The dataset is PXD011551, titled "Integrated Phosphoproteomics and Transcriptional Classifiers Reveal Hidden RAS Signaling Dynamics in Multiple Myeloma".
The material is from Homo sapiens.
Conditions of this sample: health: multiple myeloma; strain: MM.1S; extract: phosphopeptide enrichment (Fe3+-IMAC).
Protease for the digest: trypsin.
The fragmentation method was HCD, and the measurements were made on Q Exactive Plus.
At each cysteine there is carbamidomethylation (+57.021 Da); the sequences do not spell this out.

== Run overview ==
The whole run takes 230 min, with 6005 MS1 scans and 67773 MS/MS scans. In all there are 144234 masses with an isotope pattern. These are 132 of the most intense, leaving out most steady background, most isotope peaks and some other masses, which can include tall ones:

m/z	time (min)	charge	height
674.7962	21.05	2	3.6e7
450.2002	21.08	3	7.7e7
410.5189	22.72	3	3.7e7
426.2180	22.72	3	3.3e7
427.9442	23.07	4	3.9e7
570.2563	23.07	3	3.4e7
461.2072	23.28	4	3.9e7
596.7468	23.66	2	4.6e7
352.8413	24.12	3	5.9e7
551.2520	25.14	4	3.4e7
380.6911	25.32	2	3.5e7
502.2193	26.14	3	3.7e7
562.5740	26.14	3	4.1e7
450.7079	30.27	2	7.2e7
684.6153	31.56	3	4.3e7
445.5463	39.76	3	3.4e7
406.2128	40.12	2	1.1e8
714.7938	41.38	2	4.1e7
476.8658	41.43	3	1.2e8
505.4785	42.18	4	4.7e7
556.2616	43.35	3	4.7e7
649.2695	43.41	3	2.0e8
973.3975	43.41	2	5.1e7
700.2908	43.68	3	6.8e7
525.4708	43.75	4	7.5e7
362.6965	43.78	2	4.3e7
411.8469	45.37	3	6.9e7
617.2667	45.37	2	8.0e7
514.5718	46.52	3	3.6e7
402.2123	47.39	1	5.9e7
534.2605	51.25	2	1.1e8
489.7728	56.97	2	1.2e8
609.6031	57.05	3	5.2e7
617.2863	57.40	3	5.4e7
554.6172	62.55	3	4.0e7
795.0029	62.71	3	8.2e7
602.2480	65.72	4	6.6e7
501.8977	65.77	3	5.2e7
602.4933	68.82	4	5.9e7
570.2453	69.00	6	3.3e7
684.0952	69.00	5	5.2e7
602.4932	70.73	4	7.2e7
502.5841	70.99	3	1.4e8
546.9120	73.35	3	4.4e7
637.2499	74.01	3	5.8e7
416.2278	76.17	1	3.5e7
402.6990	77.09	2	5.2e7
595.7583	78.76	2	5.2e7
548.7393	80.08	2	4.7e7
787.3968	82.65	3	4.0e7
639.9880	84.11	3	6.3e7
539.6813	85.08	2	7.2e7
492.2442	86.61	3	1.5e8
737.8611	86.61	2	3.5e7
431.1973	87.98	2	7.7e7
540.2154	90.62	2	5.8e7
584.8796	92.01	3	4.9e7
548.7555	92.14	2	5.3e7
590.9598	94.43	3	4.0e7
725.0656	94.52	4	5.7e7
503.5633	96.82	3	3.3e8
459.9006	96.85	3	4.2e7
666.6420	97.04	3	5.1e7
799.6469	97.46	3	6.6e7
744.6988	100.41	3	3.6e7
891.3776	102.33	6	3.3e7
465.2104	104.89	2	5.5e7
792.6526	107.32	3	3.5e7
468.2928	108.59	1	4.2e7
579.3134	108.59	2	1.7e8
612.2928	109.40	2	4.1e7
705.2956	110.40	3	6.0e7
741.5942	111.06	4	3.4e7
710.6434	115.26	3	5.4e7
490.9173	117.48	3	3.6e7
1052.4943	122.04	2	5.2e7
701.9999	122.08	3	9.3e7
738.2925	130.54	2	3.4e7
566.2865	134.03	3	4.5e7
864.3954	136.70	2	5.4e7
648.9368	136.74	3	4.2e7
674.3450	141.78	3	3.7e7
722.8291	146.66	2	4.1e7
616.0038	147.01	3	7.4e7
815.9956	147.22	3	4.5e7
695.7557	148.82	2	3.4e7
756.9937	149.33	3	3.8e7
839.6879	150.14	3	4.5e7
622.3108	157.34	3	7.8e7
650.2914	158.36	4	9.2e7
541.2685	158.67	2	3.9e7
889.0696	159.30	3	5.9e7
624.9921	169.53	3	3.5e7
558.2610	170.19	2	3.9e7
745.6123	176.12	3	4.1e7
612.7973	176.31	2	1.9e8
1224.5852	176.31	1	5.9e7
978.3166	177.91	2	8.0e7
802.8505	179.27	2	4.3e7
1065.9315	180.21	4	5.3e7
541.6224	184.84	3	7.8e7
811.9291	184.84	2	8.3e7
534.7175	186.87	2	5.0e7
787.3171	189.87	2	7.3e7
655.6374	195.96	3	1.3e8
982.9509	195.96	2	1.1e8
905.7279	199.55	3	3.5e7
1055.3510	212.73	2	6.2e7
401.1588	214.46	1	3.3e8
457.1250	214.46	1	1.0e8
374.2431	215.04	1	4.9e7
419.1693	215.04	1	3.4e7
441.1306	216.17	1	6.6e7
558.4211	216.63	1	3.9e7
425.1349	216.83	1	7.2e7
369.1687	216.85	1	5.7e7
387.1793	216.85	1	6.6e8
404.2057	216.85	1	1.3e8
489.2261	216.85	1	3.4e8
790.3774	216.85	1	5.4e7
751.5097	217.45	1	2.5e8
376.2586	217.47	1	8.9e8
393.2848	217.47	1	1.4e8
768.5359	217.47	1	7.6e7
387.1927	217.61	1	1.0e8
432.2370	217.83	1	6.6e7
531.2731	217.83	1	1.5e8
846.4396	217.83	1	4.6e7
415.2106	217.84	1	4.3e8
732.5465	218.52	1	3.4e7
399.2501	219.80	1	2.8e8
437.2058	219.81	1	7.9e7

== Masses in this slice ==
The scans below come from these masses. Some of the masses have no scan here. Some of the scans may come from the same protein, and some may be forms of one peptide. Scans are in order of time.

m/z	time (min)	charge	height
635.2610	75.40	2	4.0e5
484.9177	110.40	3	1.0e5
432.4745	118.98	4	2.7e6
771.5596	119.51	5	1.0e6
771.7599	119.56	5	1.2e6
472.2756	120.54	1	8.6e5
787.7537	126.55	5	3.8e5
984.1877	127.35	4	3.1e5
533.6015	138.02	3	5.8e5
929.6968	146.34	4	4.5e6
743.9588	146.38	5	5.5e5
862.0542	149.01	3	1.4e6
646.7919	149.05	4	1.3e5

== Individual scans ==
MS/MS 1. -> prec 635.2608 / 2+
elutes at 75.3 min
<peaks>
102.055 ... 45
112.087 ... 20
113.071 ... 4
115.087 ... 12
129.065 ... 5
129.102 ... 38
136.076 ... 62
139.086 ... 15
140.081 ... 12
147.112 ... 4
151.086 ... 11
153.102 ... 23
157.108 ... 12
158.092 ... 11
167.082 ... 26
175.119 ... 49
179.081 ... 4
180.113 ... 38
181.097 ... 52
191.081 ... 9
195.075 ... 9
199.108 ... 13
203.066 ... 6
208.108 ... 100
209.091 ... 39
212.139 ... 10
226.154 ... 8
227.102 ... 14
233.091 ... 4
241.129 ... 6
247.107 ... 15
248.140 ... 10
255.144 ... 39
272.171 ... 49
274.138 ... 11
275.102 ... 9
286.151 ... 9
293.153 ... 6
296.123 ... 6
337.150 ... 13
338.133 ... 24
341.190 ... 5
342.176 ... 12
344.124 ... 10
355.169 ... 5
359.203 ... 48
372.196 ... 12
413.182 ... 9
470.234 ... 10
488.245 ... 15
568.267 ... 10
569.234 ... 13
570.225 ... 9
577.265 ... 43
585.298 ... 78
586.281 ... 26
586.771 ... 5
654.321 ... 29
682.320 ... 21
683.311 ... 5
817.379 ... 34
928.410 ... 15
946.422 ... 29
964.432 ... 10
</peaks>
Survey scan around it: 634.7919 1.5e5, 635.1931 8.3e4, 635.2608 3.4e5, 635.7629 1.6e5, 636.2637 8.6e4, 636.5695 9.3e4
Peak assignments: 102.055 [imm E], 112.087 [imm R-NH3], 136.076 [imm Y], 157.108 [y(1)-H2O+], 158.092 [y(1)-NH3+], 175.119 [y(1)+], 199.108 [int. PE-CO], 208.108 [b(2)-H2O+], 209.091 [b(2)-NH3+], 227.102 [int. PE], 255.144 [y(2)-NH3+], 272.171 [y(2)+], 293.153 [y(5)++], 337.150 [b(3)-H2O+], 338.133 [b(3)-NH3+], 341.190 [y(3)-H2O+], 342.176 [y(3)-NH3+], 359.203 [y(3)+], 470.234 [y(4)-H2O+], 488.245 [y(4)+], 568.267 [y(5)-NH3+], 585.298 [y(5)+], 654.321 [y(6)-H3PO4+], 817.379 [y(7)-H3PO4+], 946.422 [y(8)-H3PO4+]
Call: QPEYS[+79.9663]PESPR
Confidence in the match: very strong
Not ruled out: none close
Source protein: Coiled-coil domain-containing protein 86 (CCDC86, Q9H6F5)

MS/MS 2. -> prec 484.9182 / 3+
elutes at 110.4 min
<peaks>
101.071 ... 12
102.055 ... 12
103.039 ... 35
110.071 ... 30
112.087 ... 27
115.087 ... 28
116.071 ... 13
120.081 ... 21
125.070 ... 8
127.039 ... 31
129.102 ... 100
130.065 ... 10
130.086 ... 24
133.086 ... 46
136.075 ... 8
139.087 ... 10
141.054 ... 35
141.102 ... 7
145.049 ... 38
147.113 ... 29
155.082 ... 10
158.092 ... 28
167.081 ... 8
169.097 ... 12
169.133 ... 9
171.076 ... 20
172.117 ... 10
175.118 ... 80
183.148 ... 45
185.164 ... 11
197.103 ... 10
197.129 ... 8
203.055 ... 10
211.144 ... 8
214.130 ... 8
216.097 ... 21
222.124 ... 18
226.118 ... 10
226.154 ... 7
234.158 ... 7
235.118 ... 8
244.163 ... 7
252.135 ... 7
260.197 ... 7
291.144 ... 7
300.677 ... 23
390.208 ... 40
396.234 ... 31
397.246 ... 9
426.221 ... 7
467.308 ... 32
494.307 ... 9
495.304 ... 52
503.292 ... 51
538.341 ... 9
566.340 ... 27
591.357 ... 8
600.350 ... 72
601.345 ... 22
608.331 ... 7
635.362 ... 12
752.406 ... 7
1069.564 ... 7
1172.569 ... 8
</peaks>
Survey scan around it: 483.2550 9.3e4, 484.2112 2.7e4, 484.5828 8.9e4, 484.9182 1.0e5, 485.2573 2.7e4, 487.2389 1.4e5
Peak assignments: none
Call: no reliable match

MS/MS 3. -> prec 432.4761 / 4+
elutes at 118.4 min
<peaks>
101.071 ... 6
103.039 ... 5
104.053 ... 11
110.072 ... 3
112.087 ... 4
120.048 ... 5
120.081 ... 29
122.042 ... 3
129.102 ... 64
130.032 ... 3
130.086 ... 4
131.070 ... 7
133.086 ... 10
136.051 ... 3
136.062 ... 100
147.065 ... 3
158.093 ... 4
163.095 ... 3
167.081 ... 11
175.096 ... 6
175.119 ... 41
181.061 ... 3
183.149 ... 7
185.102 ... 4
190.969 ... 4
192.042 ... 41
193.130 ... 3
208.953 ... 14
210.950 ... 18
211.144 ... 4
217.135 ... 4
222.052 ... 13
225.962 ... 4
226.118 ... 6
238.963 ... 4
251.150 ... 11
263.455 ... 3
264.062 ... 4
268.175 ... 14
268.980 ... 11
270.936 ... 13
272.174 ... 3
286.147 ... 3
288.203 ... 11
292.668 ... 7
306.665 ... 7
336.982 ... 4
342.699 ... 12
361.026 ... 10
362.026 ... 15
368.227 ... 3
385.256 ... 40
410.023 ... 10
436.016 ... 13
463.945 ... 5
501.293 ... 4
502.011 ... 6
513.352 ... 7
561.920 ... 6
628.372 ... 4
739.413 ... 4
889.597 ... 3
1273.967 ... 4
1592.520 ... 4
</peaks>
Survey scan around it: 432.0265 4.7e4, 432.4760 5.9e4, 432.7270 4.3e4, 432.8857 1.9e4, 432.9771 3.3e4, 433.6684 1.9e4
Peak assignments: 101.071 [imm Q], 104.053 [imm M], 112.087 [imm R-NH3], 120.081 [imm F], 158.093 [y(1)-NH3+], 175.119 [y(1)+], 193.130 [y(3)++], 251.150 [b(4)-H3PO4++], 268.175 [b(2)-NH3+], 288.203 [y(2)+], 368.227 [y(3)-NH3+], 385.256 [y(3)+], 501.293 [b(4)-H3PO4+], 513.352 [y(4)+], 628.372 [y(5)+], 739.413 [y(6)-NH3+]
Call: KRFS[+79.9663]QMLQDKPLR
Confidence in the match: very strong
Not ruled out: none close
Source protein: Coiled-coil domain-containing protein 86 (CCDC86, Q9H6F5)

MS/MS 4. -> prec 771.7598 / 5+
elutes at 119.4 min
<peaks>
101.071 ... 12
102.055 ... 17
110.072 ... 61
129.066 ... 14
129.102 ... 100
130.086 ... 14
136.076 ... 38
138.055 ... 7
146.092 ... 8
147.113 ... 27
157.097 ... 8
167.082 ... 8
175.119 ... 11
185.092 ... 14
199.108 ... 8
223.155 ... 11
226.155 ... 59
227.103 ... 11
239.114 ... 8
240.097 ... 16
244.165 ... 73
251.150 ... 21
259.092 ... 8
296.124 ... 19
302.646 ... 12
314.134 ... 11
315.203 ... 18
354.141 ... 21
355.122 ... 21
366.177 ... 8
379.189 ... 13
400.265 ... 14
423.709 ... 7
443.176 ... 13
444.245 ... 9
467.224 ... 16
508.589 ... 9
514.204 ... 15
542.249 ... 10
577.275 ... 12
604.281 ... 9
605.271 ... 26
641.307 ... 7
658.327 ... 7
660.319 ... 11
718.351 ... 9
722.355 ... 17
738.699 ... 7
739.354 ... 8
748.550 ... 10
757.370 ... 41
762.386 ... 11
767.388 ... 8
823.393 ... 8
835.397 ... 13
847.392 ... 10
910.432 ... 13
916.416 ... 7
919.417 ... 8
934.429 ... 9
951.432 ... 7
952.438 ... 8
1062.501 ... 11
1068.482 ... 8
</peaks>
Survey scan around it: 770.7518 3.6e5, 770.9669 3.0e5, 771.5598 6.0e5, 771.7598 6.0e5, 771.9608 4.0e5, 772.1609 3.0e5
Peak assignments: 101.071 [a(1)+], 102.055 [imm E], 110.072 [imm H], 129.102 [y(1)-H2O+], 130.086 [y(1)-NH3+], 136.076 [imm Y], 147.113 [y(1)+], 157.097 [int. SP-CO], 167.082 [int. SP-H2O], 185.092 [int. SP], 199.108 [int. PE-CO], 223.155 [int. LH-CO], 226.155 [y(2)-H2O+], 227.103 [int. PE], 239.114 [b(2)-H2O+], 240.097 [b(2)-NH3+], 244.165 [y(2)+], 251.150 [int. LH], 259.092 [int. EE], 296.124 [int. ESP-H2O], 302.646 [b(5)-H2O++], 314.134 [int. ESP], 315.203 [y(3)+], 354.141 [b(3)-H2O+], 355.122 [b(3)-NH3+], 366.177 [int. DLH], 379.189 [y(7)++], 423.709 [b(7)-H2O++], 443.176 [int. PSEE], 444.245 [y(4)+], 467.224 [b(4)-H2O+], 508.589 [y(13)+++], 542.249 [int. PRCQ], 604.281 [b(5)-H2O+], 605.271 [b(5)-NH3+], 658.327 [b(11)-NH3++], 660.319 [y(6)+], 718.351 [b(6)-NH3+], 722.355 [b(12)-NH3++], 739.354 [y(7)-H2O+], 757.370 [y(7)+], 762.386 [y(13)++], 835.397 [b(14)-NH3++], 847.392 [b(7)-NH3+], 934.429 [b(8)-NH3+]
Call: QQDLHLESPQRQPEYSPES[+79.9663]PRCQPKPSEEAPK at M+2
Confidence in the match: very weak
Not ruled out: QQDLHLESPQRQPEYS[+79.9663]PESPRCQPKPSEEAPK at M+2 (very weak)
Source protein: Coiled-coil domain-containing protein 86 (CCDC86, Q9H6F5), if the peptide is right

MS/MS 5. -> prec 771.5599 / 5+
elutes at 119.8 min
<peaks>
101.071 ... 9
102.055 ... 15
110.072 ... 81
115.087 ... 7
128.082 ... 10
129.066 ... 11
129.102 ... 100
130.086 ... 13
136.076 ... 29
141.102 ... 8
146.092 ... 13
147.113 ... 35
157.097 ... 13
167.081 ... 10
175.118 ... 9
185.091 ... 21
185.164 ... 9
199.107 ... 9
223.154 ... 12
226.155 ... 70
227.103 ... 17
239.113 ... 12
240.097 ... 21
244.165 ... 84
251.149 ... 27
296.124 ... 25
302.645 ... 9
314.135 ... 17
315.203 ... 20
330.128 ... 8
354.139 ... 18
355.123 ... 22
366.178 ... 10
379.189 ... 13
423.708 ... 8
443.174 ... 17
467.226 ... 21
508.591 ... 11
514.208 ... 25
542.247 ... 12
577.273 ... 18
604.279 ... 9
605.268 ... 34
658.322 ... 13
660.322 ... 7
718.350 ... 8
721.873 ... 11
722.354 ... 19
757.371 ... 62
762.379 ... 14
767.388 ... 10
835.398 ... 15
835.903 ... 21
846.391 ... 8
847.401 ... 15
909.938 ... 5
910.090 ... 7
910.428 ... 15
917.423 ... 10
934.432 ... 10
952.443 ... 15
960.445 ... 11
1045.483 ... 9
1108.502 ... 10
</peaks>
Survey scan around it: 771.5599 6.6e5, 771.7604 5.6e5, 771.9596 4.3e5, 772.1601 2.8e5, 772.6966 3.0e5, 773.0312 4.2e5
Peak assignments: 101.071 [a(1)+], 102.055 [imm E], 110.072 [imm H], 129.102 [y(1)-H2O+], 130.086 [y(1)-NH3+], 136.076 [imm Y], 147.113 [y(1)+], 157.097 [int. SP-CO], 167.081 [int. SP-H2O], 185.091 [int. SP], 199.107 [int. PE-CO], 223.154 [int. LH-CO], 226.155 [y(2)-H2O+], 227.103 [int. PE], 239.113 [b(2)-H2O+], 240.097 [b(2)-NH3+], 244.165 [y(2)+], 251.149 [int. LH], 296.124 [int. ESP-H2O], 302.645 [b(5)-H2O++], 314.135 [int. ESP], 315.203 [y(3)+], 330.128 [int. EEA], 354.139 [b(3)-H2O+], 355.123 [b(3)-NH3+], 366.178 [int. DLH], 379.189 [y(7)++], 423.708 [b(7)-H2O++], 443.174 [int. PSEE], 467.226 [b(4)-H2O+], 508.591 [y(13)+++], 542.247 [int. PRCQ], 604.279 [b(5)-H2O+], 605.268 [b(5)-NH3+], 658.322 [b(11)-NH3++], 660.322 [y(6)+], 718.350 [b(6)-NH3+], 722.354 [b(12)-NH3++], 757.371 [y(7)+], 762.379 [y(13)++], 835.398 [b(14)-NH3++], 835.903 [b(14)-NH3++ M+1], 847.401 [b(7)-NH3+], 909.938 [y(16)-H3PO4++], 934.432 [b(8)-NH3+], 960.445 [b(16)-NH3++]
Call: QQDLHLESPQRQPEYSPES[+79.9663]PRCQPKPSEEAPK at M+1
Confidence in the match: weak
Not ruled out: QQDLHLESPQRQPEYS[+79.9663]PESPRCQPKPSEEAPK at M+1 (very weak)
Source protein: Coiled-coil domain-containing protein 86 (CCDC86, Q9H6F5), if the peptide is right

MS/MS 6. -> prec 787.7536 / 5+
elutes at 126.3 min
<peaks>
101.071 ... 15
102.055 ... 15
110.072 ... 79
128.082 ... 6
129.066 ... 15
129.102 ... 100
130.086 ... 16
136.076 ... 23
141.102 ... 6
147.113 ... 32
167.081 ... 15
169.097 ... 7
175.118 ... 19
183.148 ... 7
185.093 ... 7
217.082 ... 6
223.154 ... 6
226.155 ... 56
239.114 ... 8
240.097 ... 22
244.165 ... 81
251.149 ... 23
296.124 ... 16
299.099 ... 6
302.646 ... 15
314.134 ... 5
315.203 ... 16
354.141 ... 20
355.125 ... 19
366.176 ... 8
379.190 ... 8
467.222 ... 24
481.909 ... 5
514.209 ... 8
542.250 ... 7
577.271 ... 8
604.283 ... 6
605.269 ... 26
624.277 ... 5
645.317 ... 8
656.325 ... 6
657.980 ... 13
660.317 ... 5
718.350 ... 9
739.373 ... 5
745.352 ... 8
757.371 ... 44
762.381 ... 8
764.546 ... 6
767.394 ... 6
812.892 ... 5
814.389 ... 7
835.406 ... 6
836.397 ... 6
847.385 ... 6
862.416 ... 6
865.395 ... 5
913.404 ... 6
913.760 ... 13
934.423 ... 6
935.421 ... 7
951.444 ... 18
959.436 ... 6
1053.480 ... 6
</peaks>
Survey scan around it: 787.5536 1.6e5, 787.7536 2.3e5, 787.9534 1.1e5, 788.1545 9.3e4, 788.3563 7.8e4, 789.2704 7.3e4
Peak assignments: 101.071 [a(1)+], 102.055 [imm E], 110.072 [imm H], 129.102 [y(1)-H2O+], 130.086 [y(1)-NH3+], 136.076 [imm Y], 141.102 [int. AP-CO], 147.113 [y(1)+], 167.081 [int. SP-H2O], 169.097 [int. AP], 185.093 [int. SP], 217.082 [int. ES], 223.154 [int. LH-CO], 226.155 [y(2)-H2O+], 239.114 [b(2)-H2O+], 240.097 [b(2)-NH3+], 244.165 [y(2)+], 251.149 [int. LH], 296.124 [int. ESP-H2O], 302.646 [b(5)-H2O++], 314.134 [int. ESP], 315.203 [y(3)+], 354.141 [b(3)-H2O+], 355.125 [b(3)-NH3+], 366.176 [int. DLH], 379.190 [y(7)++], 467.222 [b(4)-H2O+], 542.250 [int. PRCQ], 604.283 [b(5)-H2O+], 605.269 [b(5)-NH3+], 660.317 [y(6)+], 718.350 [b(6)-NH3+], 739.373 [y(7)-H2O+], 757.371 [y(7)+], 762.381 [y(13)++], 767.394 [int. PRCQPK], 835.406 [b(14)-NH3++], 847.385 [b(7)-NH3+], 934.423 [b(8)-NH3+], 935.421 [b(8)-NH3+ M+1], 951.444 [b(8)+]
Call: QQDLHLESPQRQPEYS[+79.9663]PES[+79.9663]PRCQPKPSEEAPK at M+2
Confidence in the match: weak
Not ruled out: QQDLHLESPQRQPEY[+79.9663]SPES[+79.9663]PRCQPKPSEEAPK at M+2 (very weak); QQDLHLESPQRQPEY[+79.9663]S[+79.9663]PESPRCQPKPSEEAPK at M+2 (very weak)
Source protein: Coiled-coil domain-containing protein 86 (CCDC86, Q9H6F5), if the peptide is right

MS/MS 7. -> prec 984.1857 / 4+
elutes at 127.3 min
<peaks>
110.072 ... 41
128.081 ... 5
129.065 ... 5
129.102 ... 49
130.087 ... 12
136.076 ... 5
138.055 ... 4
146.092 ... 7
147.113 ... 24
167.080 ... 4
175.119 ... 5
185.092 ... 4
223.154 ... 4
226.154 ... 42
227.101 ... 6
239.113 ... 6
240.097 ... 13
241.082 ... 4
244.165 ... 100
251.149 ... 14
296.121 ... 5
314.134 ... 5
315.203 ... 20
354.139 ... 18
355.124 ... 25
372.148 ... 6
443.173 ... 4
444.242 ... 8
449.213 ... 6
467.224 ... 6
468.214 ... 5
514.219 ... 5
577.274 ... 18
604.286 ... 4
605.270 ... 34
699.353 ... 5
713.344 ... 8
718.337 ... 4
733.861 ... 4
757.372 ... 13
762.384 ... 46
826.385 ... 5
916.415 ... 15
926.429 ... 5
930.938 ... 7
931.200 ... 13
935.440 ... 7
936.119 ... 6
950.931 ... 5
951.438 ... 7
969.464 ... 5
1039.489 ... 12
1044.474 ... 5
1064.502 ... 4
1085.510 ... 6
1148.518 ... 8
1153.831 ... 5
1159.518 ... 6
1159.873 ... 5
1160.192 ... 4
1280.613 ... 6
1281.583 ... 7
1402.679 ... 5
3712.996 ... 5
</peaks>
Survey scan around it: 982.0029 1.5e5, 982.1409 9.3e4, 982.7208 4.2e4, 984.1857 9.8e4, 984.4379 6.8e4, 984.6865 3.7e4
Peak assignments: 110.072 [imm H], 129.102 [y(1)-H2O+], 130.087 [y(1)-NH3+], 136.076 [imm Y], 147.113 [y(1)+], 167.080 [int. SP-H2O], 185.092 [int. SP], 223.154 [int. LH-CO], 226.154 [y(2)-H2O+], 227.101 [int. PE], 239.113 [b(2)-H2O+], 240.097 [b(2)-NH3+], 244.165 [y(2)+], 251.149 [int. LH], 314.134 [int. SPE], 315.203 [y(3)+], 354.139 [b(3)-H2O+], 355.124 [b(3)-NH3+], 372.148 [b(3)+], 443.173 [int. PSEE], 444.242 [y(4)+], 467.224 [b(4)-H2O+], 604.286 [b(5)-H2O+], 605.270 [b(5)-NH3+], 757.372 [y(7)+], 762.384 [y(13)++], 1402.679 [y(24)-H3PO4++]
Call: QQDLHLES[+79.9663]PQRQPEYSPES[+79.9663]PRCQPKPSEEAPK at M+1
Confidence in the match: weak
Not ruled out: QQDLHLESPQRQPEYS[+79.9663]PES[+79.9663]PRCQPKPSEEAPK at M+1 (very weak); QQDLHLES[+79.9663]PQRQPEYS[+79.9663]PESPRCQPKPSEEAPK at M+1 (very weak); QQDLHLESPQRQPEY[+79.9663]SPES[+79.9663]PRCQPKPSEEAPK at M+1 (very weak)
Source protein: Coiled-coil domain-containing protein 86 (CCDC86, Q9H6F5)

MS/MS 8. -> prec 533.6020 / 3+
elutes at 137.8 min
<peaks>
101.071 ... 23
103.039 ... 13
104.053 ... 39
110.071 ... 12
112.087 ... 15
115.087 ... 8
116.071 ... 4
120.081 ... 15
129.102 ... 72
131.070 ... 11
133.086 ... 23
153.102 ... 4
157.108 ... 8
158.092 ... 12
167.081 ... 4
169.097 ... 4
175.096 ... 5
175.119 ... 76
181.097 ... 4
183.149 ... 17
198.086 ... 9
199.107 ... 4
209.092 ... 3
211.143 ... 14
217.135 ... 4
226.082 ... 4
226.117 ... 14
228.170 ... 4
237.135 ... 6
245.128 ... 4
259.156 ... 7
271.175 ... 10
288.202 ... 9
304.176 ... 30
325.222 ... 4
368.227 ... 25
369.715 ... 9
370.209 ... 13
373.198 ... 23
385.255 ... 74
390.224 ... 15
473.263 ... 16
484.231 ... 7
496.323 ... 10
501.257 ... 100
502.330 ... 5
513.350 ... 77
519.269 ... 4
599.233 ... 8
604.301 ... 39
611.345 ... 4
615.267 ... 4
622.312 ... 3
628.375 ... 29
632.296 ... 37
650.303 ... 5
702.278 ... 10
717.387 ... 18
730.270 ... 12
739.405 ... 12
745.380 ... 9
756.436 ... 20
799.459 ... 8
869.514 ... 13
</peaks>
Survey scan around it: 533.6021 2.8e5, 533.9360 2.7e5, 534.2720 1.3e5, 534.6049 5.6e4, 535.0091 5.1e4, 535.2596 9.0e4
Relative to scan 3, the neutral mass is about 128.09 Da lighter. Recurring here: that scan's y(1)+, y(2)+, y(3)+, y(4)+ and y(5)+.
Peak assignments: 101.071 [imm Q], 104.053 [imm M], 112.087 [imm R-NH3], 120.081 [imm F], 157.108 [y(1)-H2O+], 158.092 [y(1)-NH3+], 175.119 [y(1)+], 183.149 [int. PL-CO], 211.143 [int. PL], 271.175 [y(2)-NH3+], 288.202 [y(2)+], 304.176 [b(2)+], 368.227 [y(3)-NH3+], 369.715 [y(6)-H2O++], 370.209 [y(6)-NH3++], 373.198 [b(3)-H3PO4+], 385.255 [y(3)+], 496.323 [y(4)-NH3+], 501.257 [b(4)-H3PO4+], 513.350 [y(4)+], 599.233 [b(4)+], 611.345 [y(5)-NH3+], 628.375 [y(5)+], 632.296 [b(5)-H3PO4+], 702.278 [a(5)+], 730.270 [b(5)+], 739.405 [y(6)-NH3+], 745.380 [b(6)-H3PO4+], 756.436 [y(6)+], 869.514 [y(7)+]
Call: RFS[+79.9663]QMLQDKPLR
Confidence in the match: very strong
Not ruled out: none close
Source protein: Coiled-coil domain-containing protein 86 (CCDC86, Q9H6F5)

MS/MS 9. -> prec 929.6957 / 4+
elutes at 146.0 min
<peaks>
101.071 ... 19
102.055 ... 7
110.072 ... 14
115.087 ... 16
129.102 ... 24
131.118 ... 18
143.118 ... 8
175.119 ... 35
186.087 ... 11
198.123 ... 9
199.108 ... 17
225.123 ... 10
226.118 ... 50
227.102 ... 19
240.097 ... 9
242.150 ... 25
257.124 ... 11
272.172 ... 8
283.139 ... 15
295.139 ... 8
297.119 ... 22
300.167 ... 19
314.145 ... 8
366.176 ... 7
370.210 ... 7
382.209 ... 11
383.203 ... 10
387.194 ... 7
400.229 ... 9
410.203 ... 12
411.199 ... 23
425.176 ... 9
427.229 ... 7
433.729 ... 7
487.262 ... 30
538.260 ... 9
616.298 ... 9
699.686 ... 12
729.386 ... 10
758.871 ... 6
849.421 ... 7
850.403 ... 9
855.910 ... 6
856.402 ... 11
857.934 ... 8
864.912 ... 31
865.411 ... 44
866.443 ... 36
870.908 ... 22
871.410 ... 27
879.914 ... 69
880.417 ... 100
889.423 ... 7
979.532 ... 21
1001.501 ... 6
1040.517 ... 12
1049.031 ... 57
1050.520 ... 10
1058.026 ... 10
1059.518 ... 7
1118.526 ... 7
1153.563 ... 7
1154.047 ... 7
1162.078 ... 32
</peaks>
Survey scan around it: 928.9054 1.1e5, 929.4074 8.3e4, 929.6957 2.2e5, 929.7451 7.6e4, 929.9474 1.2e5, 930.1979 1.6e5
Peak assignments: 101.071 [imm Q], 102.055 [imm E], 110.072 [imm H], 175.119 [y(1)+], 186.087 [int. GAG], 225.123 [b(2)-NH3+], 226.118 [int. PGA], 242.150 [b(2)+], 257.124 [int. QGA], 283.139 [int. PQG], 314.145 [int. QQG], 366.176 [int. DLH], 370.210 [b(3)+], 383.203 [y(3)-NH3+], 400.229 [y(3)+], 410.203 [b(4)-NH3+], 411.199 [int. PQGQ], 427.229 [b(4)+], 433.729 [y(7)++], 487.262 [y(4)+], 538.260 [b(6)-NH3+], 616.298 [y(5)+], 729.386 [y(6)+], 849.421 [y(7)-NH3+], 850.403 [y(22)+++], 857.934 [y(14)-NH3++], 866.443 [y(7)+], 979.532 [y(8)+], 1049.031 [y(19)-H3PO4++], 1162.078 [y(21)-H3PO4++]
Call: LQQGAGLESPQGQPEPGAAS[+79.9663]PQRQQDLHLESPQR at M+1
Confidence in the match: strong
Not ruled out: none close
Source protein: Coiled-coil domain-containing protein 86 (CCDC86, Q9H6F5)

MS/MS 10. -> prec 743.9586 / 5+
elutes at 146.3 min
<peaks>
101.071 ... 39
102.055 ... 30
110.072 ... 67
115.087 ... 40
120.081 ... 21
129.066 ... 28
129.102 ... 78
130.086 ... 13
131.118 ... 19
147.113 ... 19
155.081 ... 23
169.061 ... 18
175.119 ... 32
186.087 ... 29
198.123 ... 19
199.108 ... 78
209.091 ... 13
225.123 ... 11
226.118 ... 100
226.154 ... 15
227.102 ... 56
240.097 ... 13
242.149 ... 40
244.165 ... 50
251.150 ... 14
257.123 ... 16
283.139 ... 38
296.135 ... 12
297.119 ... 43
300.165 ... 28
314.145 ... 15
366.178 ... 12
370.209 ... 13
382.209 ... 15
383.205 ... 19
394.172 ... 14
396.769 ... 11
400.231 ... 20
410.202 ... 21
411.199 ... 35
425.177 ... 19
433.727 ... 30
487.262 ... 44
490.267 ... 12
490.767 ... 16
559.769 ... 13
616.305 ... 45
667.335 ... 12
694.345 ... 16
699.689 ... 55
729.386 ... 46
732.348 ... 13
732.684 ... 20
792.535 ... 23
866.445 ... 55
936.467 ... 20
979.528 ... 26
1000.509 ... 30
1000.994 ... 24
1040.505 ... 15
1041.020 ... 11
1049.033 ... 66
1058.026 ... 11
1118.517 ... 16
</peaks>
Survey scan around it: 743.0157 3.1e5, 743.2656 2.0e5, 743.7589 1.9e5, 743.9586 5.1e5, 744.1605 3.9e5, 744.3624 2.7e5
Peak assignments: 101.071 [imm Q], 102.055 [imm E], 110.072 [imm H], 175.119 [y(1)+], 186.087 [int. GAG], 225.123 [b(2)-NH3+], 226.118 [int. PGA], 242.149 [b(2)+], 257.123 [int. QGA], 283.139 [int. PQG], 314.145 [int. QQG], 366.178 [int. DLH], 370.209 [b(3)+], 383.205 [y(3)-NH3+], 400.231 [y(3)+], 410.202 [b(4)-NH3+], 411.199 [int. PQGQ], 433.727 [y(7)++], 487.262 [y(4)+], 490.267 [y(8)++], 490.767 [y(8)++ M+1], 616.305 [y(5)+], 667.335 [y(11)-NH3++], 729.386 [y(6)+], 732.348 [y(19)+++], 732.684 [y(19)+++ M+1], 866.445 [y(7)+], 936.467 [y(16)-H3PO4++], 979.528 [y(8)+], 1000.509 [y(18)-H3PO4++], 1049.033 [y(19)-H3PO4++]
Call: LQQGAGLESPQGQPEPGAAS[+79.9663]PQRQQDLHLESPQR at M+1
Confidence in the match: strong
Not ruled out: none close
Source protein: Coiled-coil domain-containing protein 86 (CCDC86, Q9H6F5)

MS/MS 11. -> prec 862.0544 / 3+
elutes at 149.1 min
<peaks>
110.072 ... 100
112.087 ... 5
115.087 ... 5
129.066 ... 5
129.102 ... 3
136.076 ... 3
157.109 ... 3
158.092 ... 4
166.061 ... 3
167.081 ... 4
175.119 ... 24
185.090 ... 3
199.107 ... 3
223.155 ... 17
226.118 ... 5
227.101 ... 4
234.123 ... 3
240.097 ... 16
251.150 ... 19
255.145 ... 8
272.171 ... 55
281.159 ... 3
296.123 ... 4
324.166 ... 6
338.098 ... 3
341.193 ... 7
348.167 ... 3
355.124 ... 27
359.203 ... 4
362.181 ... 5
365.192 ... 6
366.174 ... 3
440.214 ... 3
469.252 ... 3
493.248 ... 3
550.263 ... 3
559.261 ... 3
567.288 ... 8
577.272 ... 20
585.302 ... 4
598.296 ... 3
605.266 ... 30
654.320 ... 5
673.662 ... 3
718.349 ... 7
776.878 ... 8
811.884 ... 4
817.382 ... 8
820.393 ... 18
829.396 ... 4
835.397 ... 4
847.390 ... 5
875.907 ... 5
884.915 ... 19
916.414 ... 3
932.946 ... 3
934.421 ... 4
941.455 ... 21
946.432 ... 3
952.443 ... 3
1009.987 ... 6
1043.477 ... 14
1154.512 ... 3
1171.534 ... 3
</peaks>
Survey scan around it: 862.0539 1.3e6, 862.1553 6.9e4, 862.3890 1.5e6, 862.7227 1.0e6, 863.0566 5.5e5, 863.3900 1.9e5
Relative to scan 1, this peptide measures about 1314.63 Da heavier. Recurring here: scan 1's y(1)+, y(2)+, y(3)+ and y(5)+.
Peak assignments: 110.072 [imm H], 112.087 [imm R-NH3], 136.076 [imm Y], 157.109 [y(1)-H2O+], 158.092 [y(1)-NH3+], 167.081 [int. SP-H2O], 175.119 [y(1)+], 185.090 [int. SP], 199.107 [int. PE-CO], 223.155 [int. LH-CO], 226.118 [int. PQ], 227.101 [int. PE], 240.097 [b(2)+], 251.150 [int. LH], 255.145 [y(2)-NH3+], 272.171 [y(2)+], 338.098 [b(3)-NH3+], 341.193 [y(3)-H2O+], 355.124 [b(3)+], 359.203 [y(3)+], 366.174 [int. DLH], 469.252 [int. SPQR], 567.288 [y(5)-H2O+], 577.272 [a(5)+], 585.302 [y(5)+], 605.266 [b(5)+], 654.320 [y(6)-H3PO4+], 718.349 [b(6)+], 776.878 [y(13)-H3PO4++], 817.382 [y(7)-H3PO4+], 820.393 [y(14)-H3PO4++], 829.396 [precursor-H3PO4+++], 835.397 [b(14)++], 847.390 [b(7)+], 884.915 [y(15)-H3PO4++], 916.414 [b(8)-H2O+], 934.421 [b(8)+], 941.455 [y(16)-H3PO4++], 946.432 [y(8)-H3PO4+], 1009.987 [y(17)-H3PO4++], 1043.477 [y(9)-H3PO4+], 1171.534 [y(10)-H3PO4+]
Call: [-17.0265]-QQDLHLESPQRQPEYS[+79.9663]PESPR
Confidence in the match: strong
Not ruled out: [-17.0265]-QQDLHLESPQRQPEYSPES[+79.9663]PR (very weak)
Source protein: Coiled-coil domain-containing protein 86 (CCDC86, Q9H6F5)

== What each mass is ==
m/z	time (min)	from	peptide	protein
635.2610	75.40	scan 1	QPEYS[+79.9663]PESPR	CCDC86
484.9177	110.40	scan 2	not assigned	-
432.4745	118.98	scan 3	KRFS[+79.9663]QMLQDKPLR	CCDC86
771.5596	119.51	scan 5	QQDLHLESPQRQPEYSPES[+79.9663]PRCQPKPSEEAPK at M+1 (uncertain)	CCDC86, if the peptide is right
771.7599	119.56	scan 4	QQDLHLESPQRQPEYSPES[+79.9663]PRCQPKPSEEAPK at M+2 (only a guess)	CCDC86, if the peptide is right
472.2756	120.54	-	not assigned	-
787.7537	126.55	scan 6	QQDLHLESPQRQPEYS[+79.9663]PES[+79.9663]PRCQPKPSEEAPK at M+2 (only a guess)	CCDC86, if the peptide is right
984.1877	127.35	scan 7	QQDLHLES[+79.9663]PQRQPEYSPES[+79.9663]PRCQPKPSEEAPK at M+1 (site uncertain)	CCDC86
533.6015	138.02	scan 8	RFS[+79.9663]QMLQDKPLR	CCDC86
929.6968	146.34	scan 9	LQQGAGLESPQGQPEPGAAS[+79.9663]PQRQQDLHLESPQR at M+1	CCDC86
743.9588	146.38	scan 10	LQQGAGLESPQGQPEPGAAS[+79.9663]PQRQQDLHLESPQR at M+1	CCDC86
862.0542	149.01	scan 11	[-17.0265]-QQDLHLESPQRQPEYS[+79.9663]PESPR (site uncertain)	CCDC86
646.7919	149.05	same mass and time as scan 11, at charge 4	[-17.0265]-QQDLHLESPQRQPEYS[+79.9663]PESPR (site uncertain)	CCDC86

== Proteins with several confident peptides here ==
- Scans 1, 3, 7, 8, 9, 10 and 11: 6 peptides of Coiled-coil domain-containing protein 86 (CCDC86, Q9H6F5). These scans cover residues 72-126 and 252-264 of its 360 residues. Scans 4, 5 and 6 may belong here too.